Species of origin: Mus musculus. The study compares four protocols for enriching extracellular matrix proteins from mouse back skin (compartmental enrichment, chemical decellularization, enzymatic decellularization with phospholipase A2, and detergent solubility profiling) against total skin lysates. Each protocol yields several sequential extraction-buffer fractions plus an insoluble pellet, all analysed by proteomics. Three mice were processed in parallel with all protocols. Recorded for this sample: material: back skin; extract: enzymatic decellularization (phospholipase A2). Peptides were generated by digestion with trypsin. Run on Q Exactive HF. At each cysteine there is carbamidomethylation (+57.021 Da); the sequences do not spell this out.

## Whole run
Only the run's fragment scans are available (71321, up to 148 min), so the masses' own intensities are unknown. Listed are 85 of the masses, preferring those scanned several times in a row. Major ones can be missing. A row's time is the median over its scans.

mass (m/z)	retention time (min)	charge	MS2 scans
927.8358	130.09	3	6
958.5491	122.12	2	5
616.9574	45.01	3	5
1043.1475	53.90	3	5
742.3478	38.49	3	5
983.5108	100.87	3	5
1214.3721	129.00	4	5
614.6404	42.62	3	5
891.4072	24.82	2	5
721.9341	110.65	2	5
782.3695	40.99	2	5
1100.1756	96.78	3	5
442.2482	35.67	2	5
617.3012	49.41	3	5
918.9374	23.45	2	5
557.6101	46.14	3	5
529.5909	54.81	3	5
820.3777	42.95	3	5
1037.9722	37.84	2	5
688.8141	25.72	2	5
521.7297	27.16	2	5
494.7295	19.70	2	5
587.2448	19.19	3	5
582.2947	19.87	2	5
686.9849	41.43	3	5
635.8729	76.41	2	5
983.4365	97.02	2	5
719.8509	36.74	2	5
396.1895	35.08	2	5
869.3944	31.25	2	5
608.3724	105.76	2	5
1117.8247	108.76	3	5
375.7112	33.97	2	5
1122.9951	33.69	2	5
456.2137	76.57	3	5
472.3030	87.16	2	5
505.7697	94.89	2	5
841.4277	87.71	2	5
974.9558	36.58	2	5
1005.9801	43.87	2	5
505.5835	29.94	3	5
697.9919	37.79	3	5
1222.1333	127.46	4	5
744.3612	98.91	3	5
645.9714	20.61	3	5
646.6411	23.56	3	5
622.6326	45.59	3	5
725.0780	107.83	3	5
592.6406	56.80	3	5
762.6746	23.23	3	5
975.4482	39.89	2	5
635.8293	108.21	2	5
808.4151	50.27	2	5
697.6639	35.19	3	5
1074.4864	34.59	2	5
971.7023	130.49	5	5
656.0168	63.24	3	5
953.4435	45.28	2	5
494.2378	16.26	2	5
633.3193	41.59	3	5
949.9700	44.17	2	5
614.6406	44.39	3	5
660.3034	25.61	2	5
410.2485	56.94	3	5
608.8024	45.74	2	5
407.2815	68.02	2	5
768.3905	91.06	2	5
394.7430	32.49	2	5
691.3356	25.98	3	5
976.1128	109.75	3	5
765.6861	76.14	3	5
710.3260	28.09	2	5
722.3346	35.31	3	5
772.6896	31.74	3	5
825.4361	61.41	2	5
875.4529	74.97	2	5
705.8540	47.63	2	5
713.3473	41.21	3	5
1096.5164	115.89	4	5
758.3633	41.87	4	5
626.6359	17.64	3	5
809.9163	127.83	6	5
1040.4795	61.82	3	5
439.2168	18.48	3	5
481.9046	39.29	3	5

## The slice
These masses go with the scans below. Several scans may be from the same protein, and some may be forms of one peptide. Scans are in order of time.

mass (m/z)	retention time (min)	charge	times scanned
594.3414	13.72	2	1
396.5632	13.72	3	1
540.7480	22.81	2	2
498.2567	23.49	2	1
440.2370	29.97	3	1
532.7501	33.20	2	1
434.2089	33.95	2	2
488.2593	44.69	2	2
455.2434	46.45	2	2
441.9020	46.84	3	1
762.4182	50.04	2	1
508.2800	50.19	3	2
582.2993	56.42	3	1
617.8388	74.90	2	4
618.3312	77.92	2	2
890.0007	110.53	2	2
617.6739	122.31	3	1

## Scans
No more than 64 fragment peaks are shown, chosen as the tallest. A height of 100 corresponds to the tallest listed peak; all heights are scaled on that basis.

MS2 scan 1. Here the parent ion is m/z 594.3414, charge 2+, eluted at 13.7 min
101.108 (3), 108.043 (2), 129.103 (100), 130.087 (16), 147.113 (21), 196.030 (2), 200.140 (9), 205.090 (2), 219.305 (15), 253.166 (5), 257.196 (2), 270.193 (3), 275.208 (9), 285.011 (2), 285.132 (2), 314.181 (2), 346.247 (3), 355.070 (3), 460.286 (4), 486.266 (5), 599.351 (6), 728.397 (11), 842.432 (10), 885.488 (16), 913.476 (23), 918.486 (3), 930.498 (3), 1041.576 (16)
Possible sequences:
* LRSEIENAKK | 0.99
Source protein: Keratin, type II cytoskeletal 71 (Krt71, Q9R0H5) (or a close relative)
Fragment assignments:
129.103  y1-H2O+
913.476  b8+
147.113  y1+
1041.576  b9+
130.087  y1-NH3+
728.397  b6+
842.432  b7+
275.208  y2+
200.140  int AK
599.351  b5+
486.266  b4+
253.166  b2-NH3+
460.286  y4+
101.108  immonium K
346.247  y3+
270.193  b2+
918.486  y8+
314.181  int NAK
257.196  y2-H2O+

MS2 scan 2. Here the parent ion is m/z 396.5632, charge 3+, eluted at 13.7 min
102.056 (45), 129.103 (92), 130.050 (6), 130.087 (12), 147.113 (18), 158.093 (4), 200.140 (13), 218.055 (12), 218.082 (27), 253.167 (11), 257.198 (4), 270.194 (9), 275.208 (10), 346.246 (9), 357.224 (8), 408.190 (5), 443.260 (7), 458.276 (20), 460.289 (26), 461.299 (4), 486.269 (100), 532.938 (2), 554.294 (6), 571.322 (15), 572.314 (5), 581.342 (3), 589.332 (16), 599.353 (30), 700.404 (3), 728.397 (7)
The same neutral mass as scan 1, in a different charge state and at about the same time. The peaks in common include that scan's b2+, b4+, b5+, b6+, y1+, y2+, y3+ and y4+.
Possible sequences:
* LRSEIENAKK | 0.99
Source protein: Keratin, type II cytoskeletal 71 (Krt71, Q9R0H5) (or a close relative)
Fragment assignments:
486.269  b4+
129.103  y1-H2O+
102.056  immonium E
599.353  b5+
460.289  y4+
458.276  a4+
147.113  y1+
589.332  y5+
571.322  y5-H2O+
200.140  int AK
130.087  y1-NH3+
253.167  b2-NH3+
275.208  y2+
346.246  y3+
270.194  b2+
357.224  b3+
443.260  y4-NH3+
728.397  b6+
257.198  y2-H2O+
581.342  b5-H2O+
700.404  a6+

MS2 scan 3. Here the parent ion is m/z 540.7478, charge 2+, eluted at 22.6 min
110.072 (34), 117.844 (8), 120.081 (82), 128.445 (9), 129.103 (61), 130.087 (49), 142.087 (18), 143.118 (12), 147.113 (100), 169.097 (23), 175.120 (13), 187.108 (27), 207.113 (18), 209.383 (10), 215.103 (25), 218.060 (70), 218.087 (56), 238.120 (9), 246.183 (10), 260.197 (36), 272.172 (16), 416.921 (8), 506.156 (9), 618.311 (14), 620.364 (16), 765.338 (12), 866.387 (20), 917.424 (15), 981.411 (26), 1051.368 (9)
Possible sequences:
* VDTM[+15.9949]DQDIK | 0.99
Source protein: Keratin, type II cytoskeletal 71 (Krt71, Q9R0H5) (or a close relative)
Fragment assignments:
147.113  y1+
129.103  y1-H2O+
130.087  y1-NH3+
260.197  y2+
187.108  a2+
981.411  y8+
215.103  b2+
866.387  y7+
917.424  y8-CH4SO+
618.311  y5+
765.338  y6+
506.156  int M[+15.9949]DQD

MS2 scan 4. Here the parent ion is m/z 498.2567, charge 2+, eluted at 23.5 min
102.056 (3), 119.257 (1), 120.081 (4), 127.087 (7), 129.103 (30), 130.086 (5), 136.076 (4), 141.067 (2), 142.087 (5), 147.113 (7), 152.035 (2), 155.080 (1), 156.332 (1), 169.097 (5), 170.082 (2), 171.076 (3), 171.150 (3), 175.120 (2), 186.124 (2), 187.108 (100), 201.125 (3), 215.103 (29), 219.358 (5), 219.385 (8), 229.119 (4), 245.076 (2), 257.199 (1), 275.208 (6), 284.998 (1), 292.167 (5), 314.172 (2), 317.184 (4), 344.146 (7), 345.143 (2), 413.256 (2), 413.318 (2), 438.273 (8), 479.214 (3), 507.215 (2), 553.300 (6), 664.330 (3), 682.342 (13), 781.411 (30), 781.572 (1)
Possible sequences:
* DVVEDYKK | 0.99
Source protein: Keratin, type II cytoskeletal 71 (Krt71, Q9R0H5) (or a close relative)
Fragment assignments:
187.108  a2+
129.103  y1-H2O+
781.411  y6+
215.103  b2+
682.342  y5+
438.273  y3+
147.113  y1+
344.146  int VED
553.300  y4+
275.208  y2+
292.167  int YK
130.086  y1-NH3+
229.119  int VE
136.076  immonium Y
664.330  y5-H2O+
201.125  int VE-CO
102.056  immonium E
314.172  b3+
245.076  int ED
257.199  y2-H2O+

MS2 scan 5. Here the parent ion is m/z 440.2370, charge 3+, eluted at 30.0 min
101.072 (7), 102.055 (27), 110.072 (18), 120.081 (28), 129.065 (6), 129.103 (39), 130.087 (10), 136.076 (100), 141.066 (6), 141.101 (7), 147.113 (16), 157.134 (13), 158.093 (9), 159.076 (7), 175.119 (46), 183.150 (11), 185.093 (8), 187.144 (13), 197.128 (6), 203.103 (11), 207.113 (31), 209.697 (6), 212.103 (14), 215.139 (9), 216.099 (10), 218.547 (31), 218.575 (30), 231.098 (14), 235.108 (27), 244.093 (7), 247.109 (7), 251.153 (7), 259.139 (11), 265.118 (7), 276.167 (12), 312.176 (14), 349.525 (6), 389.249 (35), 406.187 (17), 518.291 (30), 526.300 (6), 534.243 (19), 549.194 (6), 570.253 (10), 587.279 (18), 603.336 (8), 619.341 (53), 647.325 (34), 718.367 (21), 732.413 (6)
Possible sequences:
* NTKNEITELTR | 0.99
Source protein: Keratin, type II cytoskeletal 71 (Krt71, Q9R0H5) (or a close relative)
Fragment assignments:
619.341  y5+
175.119  y1+
389.249  y3+
518.291  y4+
102.055  immonium E
587.279  b5+
276.167  y2+
259.139  y2-NH3+
570.253  b5-NH3+
216.099  b2+
158.093  y1-NH3+
732.413  y6+
Probably mixed in: YALQACR (2+, m/z 441.22): b2+ 235.108, y3+ 406.187, y4+ 534.243, y5+ 647.325, y6+ 718.367

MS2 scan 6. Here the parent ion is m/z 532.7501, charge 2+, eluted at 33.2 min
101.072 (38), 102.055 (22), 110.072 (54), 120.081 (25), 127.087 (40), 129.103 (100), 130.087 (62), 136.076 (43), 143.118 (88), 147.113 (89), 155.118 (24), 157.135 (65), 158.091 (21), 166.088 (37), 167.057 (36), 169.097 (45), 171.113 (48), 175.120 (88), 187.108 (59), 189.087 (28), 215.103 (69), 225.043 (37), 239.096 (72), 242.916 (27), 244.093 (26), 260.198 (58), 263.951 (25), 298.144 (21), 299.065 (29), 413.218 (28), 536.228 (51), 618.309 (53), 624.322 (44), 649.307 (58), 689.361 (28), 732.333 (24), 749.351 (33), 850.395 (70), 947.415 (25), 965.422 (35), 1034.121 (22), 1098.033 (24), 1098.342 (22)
Against scan 3, the neutral mass is about 16.00 Da lighter. The peaks in common include scan 3's b2+, y1+, y2+ and y5+. Moved by the same mass: that scan's y6+ to 749.351, y7+ to 850.395, y8+ to 965.422.
Possible sequences:
* VDTMDQDIK | 0.99
Source protein: Keratin, type II cytoskeletal 71 (Krt71, Q9R0H5) (or a close relative)
Fragment assignments:
129.103  y1-H2O+
147.113  y1+
850.395  y7+
215.103  b2+
130.087  y1-NH3+
187.108  a2+
260.198  y2+
618.309  y5+
101.072  immonium Q
965.422  y8+
749.351  y6+
947.415  y8-H2O+
732.333  y6-NH3+
298.144  b3-H2O+

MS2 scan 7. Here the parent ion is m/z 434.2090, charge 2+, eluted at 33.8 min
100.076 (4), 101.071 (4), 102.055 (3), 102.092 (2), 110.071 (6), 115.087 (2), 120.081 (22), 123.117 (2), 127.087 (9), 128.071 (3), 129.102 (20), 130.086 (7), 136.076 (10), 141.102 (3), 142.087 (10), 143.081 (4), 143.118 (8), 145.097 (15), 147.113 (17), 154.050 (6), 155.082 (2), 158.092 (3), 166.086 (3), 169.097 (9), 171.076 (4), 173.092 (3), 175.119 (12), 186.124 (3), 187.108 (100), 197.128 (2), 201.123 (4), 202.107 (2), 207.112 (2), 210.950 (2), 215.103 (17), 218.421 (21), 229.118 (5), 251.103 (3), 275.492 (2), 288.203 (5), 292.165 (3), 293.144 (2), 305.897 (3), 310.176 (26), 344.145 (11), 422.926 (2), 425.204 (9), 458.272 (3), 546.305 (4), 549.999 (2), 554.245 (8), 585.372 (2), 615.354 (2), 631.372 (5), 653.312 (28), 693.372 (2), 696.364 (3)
Compared with scan 4, the neutral mass is about 128.10 Da lighter. Shared peaks include that scan's b2+ and y1+. Moved by the same mass: that scan's y3+ to 310.176 (y2+ here), y4+ to 425.204 (y3+ here), y5+ to 554.245 (y4+ here), y6+ to 653.312 (y5+ here).
Possible sequences:
* DVVEDYK | 0.99
Source protein: Keratin, type II cytoskeletal 71 (Krt71, Q9R0H5) (or a close relative)
Fragment assignments:
187.108  a2+
653.312  y5+
310.176  y2+
129.102  y1-H2O+
147.113  y1+
215.103  b2+
344.145  int VED
136.076  immonium Y
425.204  y3+
554.245  y4+
130.086  y1-NH3+
229.118  int VE
201.123  int VE-CO
102.055  immonium E
292.165  y2-H2O+

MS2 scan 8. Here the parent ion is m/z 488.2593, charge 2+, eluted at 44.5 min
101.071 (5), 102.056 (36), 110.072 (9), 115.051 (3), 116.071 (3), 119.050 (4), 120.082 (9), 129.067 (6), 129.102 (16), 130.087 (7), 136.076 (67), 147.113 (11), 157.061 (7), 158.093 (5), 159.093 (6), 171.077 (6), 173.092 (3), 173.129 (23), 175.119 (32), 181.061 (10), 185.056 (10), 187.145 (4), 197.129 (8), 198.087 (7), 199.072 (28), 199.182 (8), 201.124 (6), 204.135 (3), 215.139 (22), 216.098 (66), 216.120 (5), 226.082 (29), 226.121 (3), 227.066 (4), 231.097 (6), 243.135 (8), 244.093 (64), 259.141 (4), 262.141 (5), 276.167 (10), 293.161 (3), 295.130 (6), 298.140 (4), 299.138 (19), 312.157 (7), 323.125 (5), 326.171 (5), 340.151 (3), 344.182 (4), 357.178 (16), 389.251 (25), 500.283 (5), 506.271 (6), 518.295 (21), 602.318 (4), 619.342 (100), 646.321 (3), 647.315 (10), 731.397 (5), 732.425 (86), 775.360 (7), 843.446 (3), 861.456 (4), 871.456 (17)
Compared with scan 5, this peptide measures about 343.19 Da lighter. The peaks in common include that scan's y1+, y2+, y3+, y4+, y5+ and y6+. Shifted by that mass: that scan's b5+ to 244.093 (b2+ here).
Possible sequences:
* NEITELTR | 0.99
Source protein: Keratin, type II cytoskeletal 71 (Krt71, Q9R0H5) (or a close relative)
Fragment assignments:
619.342  y5+
732.425  y6+
216.098  a2+
244.093  b2+
102.056  immonium E
175.119  y1+
226.082  b2-H2O+
389.251  y3+
215.139  int IT
518.295  y4+
357.178  b3+
276.167  y2+
243.135  int EI
197.129  int IT-H2O
231.097  int TE
500.283  y4-H2O+
326.171  int EIT-H2O
158.093  y1-NH3+
227.066  b2-NH3+
187.145  int IT-CO
344.182  int EIT
259.141  y2-NH3+
602.318  y5-NH3+
340.151  b3-NH3+

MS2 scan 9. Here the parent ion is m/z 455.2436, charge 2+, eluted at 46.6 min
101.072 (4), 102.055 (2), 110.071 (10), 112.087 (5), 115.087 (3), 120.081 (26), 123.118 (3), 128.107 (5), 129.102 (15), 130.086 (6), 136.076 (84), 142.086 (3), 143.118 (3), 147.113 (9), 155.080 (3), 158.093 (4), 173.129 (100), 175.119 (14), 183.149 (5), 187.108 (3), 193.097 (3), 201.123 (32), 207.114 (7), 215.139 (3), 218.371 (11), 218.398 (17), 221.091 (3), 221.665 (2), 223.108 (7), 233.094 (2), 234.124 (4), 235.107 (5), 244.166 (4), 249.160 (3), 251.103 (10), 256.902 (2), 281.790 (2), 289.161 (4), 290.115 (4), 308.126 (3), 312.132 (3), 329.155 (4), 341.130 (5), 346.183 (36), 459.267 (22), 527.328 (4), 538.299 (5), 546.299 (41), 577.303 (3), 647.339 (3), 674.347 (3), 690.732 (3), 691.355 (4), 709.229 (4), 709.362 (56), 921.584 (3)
Possible sequences:
* SLYSLGGGR | 0.99
Source protein: Keratin, type II cytoskeletal 71 (Krt71, Q9R0H5) (or a close relative)
Fragment assignments:
173.129  a2+
136.076  immonium Y
709.362  y7+
546.299  y6+
346.183  y4+
201.123  b2+
459.267  y5+
175.119  y1+
251.103  int YS
223.108  int YS-CO
112.087  immonium R-NH3
329.155  y4-NH3+
289.161  y3+
691.355  y7-H2O+
158.093  y1-NH3+
233.094  int YS-H2O

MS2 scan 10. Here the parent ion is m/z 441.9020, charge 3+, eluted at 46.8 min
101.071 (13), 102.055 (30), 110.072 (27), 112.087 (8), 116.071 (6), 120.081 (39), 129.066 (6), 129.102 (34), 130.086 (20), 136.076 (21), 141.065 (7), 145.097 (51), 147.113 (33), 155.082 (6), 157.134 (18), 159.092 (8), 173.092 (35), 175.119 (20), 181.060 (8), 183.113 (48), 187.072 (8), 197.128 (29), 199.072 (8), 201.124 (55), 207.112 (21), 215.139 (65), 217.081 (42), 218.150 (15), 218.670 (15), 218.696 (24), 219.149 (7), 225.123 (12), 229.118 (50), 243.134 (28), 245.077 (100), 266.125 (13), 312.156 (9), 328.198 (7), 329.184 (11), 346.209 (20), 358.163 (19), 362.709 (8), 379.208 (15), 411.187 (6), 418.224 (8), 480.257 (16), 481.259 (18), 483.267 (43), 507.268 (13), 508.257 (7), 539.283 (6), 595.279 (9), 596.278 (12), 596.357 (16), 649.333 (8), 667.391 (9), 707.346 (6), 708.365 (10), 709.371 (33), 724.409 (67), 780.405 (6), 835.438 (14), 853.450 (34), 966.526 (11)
Possible sequences:
* LDELEGALHQAK | 0.99
Source protein: Keratin, type II cytoskeletal 71 (Krt71, Q9R0H5) (or a close relative)
Fragment assignments:
724.409  y7+
201.124  a2+
229.118  b2+
483.267  y4+
853.450  y8+
129.102  y1-H2O+
147.113  y1+
102.055  immonium E
110.072  immonium H
346.209  y3+
130.086  y1-NH3+
358.163  b3+
596.357  y5+
218.150  y2+
379.208  int LHQ
835.438  y8-H2O+
101.071  immonium Q
329.184  y3-NH3+
966.526  y9+
667.391  y6+
418.224  y8-H2O++
362.709  y7++
328.198  y3-H2O+
539.283  y10-H2O++

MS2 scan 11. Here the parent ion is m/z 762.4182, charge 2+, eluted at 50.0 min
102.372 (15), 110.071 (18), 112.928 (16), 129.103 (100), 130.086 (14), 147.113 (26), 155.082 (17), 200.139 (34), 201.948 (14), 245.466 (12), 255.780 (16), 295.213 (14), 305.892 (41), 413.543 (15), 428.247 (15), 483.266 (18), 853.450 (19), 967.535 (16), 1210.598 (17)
Possible sequences:
* AKLDELEGALHQAK at M+1 | 0.90
Source protein: Keratin, type II cytoskeletal 71 (Krt71, Q9R0H5) (or a close relative)
Fragment assignments:
129.103  y1-H2O+
200.139  b2+
147.113  y1+
853.450  y8+
483.266  y4+
110.071  immonium H
1210.598  y11+
428.247  b4+
295.213  b3-H2O+
130.086  y1-NH3+

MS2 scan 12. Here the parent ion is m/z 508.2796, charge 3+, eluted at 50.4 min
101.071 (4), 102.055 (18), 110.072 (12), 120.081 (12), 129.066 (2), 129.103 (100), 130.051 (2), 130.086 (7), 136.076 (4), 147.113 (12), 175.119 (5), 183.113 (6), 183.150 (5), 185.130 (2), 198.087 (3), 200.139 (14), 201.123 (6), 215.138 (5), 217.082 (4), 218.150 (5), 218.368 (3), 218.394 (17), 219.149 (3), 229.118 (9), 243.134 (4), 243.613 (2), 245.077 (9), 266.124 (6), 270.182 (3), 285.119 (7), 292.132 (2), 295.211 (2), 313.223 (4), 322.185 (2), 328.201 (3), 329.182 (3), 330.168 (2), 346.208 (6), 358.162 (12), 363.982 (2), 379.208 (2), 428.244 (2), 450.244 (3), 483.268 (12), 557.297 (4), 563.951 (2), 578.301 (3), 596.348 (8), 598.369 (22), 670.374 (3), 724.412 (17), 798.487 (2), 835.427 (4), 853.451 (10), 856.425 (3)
Against scan 10, this peptide measures about 199.13 Da heavier. The peaks in common include that scan's y1+, y2+, y3+, y4+, y5+, y7+ and y8+. Shifted by that mass: scan 10's b2+ to 428.244 (b4+ here), b3+ to 557.297 (b5+ here).
Possible sequences:
* AKLDELEGALHQAK | 0.99
Source protein: Keratin, type II cytoskeletal 71 (Krt71, Q9R0H5) (or a close relative)
Fragment assignments:
129.103  y1-H2O+
102.055  immonium E
724.412  y7+
200.139  b2+
110.072  immonium H
483.268  y4+
358.162  int LDE
147.113  y1+
853.451  y8+
596.348  y5+
130.086  y1-NH3+
346.208  y3+
183.113  b2-NH3+
201.123  y2-NH3+
218.150  y2+
835.427  y8-H2O+
101.071  immonium Q
557.297  b5+
313.223  b3+
450.244  int ALHQ
329.182  y3-NH3+
670.374  b6+
856.425  b8+
295.211  b3-H2O+
428.244  b4+
379.208  int LHQ
322.185  int ALH

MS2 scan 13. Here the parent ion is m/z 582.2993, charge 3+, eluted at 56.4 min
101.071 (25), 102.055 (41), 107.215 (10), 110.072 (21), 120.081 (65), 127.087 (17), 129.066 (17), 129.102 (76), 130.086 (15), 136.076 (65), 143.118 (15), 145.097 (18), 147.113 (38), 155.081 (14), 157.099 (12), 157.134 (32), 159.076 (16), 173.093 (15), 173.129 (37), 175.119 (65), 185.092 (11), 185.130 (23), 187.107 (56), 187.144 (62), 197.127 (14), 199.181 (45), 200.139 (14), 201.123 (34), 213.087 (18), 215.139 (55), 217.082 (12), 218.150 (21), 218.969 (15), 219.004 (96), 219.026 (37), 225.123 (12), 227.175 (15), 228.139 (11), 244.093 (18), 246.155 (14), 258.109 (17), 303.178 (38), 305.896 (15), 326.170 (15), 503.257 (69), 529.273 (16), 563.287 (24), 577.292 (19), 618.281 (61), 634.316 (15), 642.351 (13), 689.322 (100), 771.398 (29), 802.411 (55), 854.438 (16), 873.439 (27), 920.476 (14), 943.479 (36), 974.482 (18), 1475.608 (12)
Possible sequences:
* KQASNLETAIADAEQR | 0.99
Source protein: Keratin, type II cytoskeletal 71 (Krt71, Q9R0H5) (or a close relative)
Fragment assignments:
689.322  y6+
503.257  y4+
175.119  y1+
120.081  b2-H2O++
618.281  y5+
802.411  y7+
102.055  immonium E
303.178  y2+
943.479  b9+
771.398  b7+
873.439  y8+
101.071  immonium Q
974.482  y9+
258.109  int ADA
854.438  b8-H2O+
529.273  b5+
642.351  b6+

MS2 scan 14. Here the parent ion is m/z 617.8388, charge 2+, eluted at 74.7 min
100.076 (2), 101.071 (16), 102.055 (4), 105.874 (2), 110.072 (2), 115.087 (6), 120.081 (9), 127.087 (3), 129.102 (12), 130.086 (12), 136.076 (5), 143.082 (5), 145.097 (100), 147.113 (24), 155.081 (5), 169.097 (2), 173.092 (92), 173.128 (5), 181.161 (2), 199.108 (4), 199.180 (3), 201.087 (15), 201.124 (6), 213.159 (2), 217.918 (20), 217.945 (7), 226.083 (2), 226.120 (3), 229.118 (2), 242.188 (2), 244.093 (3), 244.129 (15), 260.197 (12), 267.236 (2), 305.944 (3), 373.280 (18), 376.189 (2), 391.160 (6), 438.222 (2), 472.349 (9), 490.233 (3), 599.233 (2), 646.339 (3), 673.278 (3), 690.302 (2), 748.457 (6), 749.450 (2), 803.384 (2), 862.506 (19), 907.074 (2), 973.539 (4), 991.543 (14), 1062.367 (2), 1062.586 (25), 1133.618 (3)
Possible sequences:
* TAAENEFVLLK | 0.99
Source protein: Keratin, type II cytoskeletal 71 (Krt71, Q9R0H5) (or a close relative)
Fragment assignments:
145.097  a2+
173.092  b2+
1062.586  y9+
147.113  y1+
862.506  y7+
373.280  y3+
201.087  int AE
244.129  b3+
991.543  y8+
260.197  y2+
129.102  y1-H2O+
130.086  y1-NH3+
472.349  y4+
120.081  immonium F
115.087  int AA-CO
748.457  y6+
391.160  int NEF
143.082  int AA
155.081  b2-H2O+
973.539  y8-H2O+
102.055  immonium E
490.233  int NEFV
226.120  b3-H2O+
1133.618  y10+
244.093  int EN
376.189  int EFV
226.083  int EN-H2O
213.159  int VL
599.233  b6-NH3+
242.188  y2-H2O+

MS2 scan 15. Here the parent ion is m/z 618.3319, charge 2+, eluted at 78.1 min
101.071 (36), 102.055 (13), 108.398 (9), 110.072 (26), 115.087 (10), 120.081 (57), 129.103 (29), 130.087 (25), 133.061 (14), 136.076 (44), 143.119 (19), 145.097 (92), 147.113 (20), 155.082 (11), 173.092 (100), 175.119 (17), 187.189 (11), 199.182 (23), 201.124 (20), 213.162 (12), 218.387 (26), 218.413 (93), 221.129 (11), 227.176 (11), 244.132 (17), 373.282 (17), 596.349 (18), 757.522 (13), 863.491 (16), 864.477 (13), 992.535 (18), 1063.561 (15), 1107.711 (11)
Relative to scan 14, this peptide measures about 0.99 Da heavier. Recurring here: scan 14's b2+, b3+, y1+ and y3+. Moved by the same mass: that scan's y7+ to 863.491, y8+ to 992.535, y9+ to 1063.561.
Possible sequences:
* TAAEN[+0.9840]EFVLLK | 0.90
Source protein: Keratin, type II cytoskeletal 71 (Krt71, Q9R0H5) (or a close relative)
Fragment assignments:
173.092  b2+
145.097  a2+
120.081  immonium F
129.103  y1-H2O+
130.087  y1-NH3+
199.182  int LL-CO
147.113  y1+
992.535  y8+
244.132  b3+
373.282  y3+
863.491  y7+
1063.561  y9+
102.055  immonium E
213.162  int VL
227.176  int LL
155.082  b2-H2O+

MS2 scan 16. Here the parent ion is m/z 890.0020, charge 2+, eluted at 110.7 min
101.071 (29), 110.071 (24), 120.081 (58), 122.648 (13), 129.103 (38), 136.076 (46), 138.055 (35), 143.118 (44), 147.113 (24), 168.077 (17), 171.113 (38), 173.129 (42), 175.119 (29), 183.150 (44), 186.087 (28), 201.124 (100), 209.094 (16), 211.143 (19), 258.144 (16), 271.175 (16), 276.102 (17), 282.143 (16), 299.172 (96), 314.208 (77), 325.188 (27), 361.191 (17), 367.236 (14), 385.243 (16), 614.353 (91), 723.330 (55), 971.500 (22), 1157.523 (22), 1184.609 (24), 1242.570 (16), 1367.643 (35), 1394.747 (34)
Possible sequences:
* SLLAPLNVELDPEIQK | 0.90
Source protein: Keratin, type II cytoskeletal 71 (Krt71, Q9R0H5) (or a close relative)
Fragment assignments:
201.124  b2+
614.353  y5+
314.208  b3+
173.129  a2+
129.103  y1-H2O+
1394.747  y12+
101.071  immonium Q
325.188  int PLN
147.113  y1+
1184.609  y10+
971.500  y8+
385.243  b4+
258.144  y2-NH3+
367.236  b4-H2O+

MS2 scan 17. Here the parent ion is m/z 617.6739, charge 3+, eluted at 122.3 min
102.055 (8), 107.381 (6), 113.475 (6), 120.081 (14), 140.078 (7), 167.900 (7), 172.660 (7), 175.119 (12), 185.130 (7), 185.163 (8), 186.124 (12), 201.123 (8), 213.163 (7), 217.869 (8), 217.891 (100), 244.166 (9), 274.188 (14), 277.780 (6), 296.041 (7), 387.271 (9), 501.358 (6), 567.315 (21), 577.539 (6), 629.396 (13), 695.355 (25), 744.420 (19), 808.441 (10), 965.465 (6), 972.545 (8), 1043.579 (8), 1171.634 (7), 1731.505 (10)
Possible sequences:
* EHLLMALADLDELLVR | 0.99
Source protein: Basement membrane-specific heparan sulfate proteoglycan core protein (Hspg2, Q05793)
Fragment assignments:
695.355  b6+
744.420  y6+
274.188  y2+
629.396  y5+
175.119  y1+
808.441  b7+
387.271  y3+
1043.579  y9+
972.545  y8+
102.055  a1+

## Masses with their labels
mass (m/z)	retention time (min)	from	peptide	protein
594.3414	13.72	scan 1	LRSEIENAKK	Krt71 (or a close relative)
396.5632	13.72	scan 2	LRSEIENAKK	Krt71 (or a close relative)
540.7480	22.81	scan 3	VDTM[+15.9949]DQDIK	Krt71 (or a close relative)
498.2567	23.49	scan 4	DVVEDYKK	Krt71 (or a close relative)
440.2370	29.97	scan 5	NTKNEITELTR	Krt71 (or a close relative)
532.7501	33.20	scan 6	VDTMDQDIK	Krt71 (or a close relative)
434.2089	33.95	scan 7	DVVEDYK	Krt71 (or a close relative)
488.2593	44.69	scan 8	NEITELTR	Krt71 (or a close relative)
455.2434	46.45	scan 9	SLYSLGGGR	Krt71 (or a close relative)
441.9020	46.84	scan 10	LDELEGALHQAK	Krt71 (or a close relative)
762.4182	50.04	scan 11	AKLDELEGALHQAK at M+1	Krt71 (or a close relative)
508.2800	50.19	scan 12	AKLDELEGALHQAK	Krt71 (or a close relative)
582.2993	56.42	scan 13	KQASNLETAIADAEQR	Krt71 (or a close relative)
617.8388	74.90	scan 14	TAAENEFVLLK	Krt71 (or a close relative)
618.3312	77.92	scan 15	TAAEN[+0.9840]EFVLLK	Krt71 (or a close relative)
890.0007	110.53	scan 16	SLLAPLNVELDPEIQK	Krt71 (or a close relative)
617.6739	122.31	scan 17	EHLLMALADLDELLVR	Hspg2

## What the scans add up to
- Scans 1, 2, 3, 4, 5, 6, 7, 8, 9, 10, 11, 12, 13, 14, 15 and 16: 12 peptides of Keratin, type II cytoskeletal 71 (Krt71, Q9R0H5). These scans cover residues 46-54, 111-126, 212-219, 229-239, 256-264, 344-354, 359-383 and 393-406 of its 524 residues. 4 of the peptides could also come from a close relative.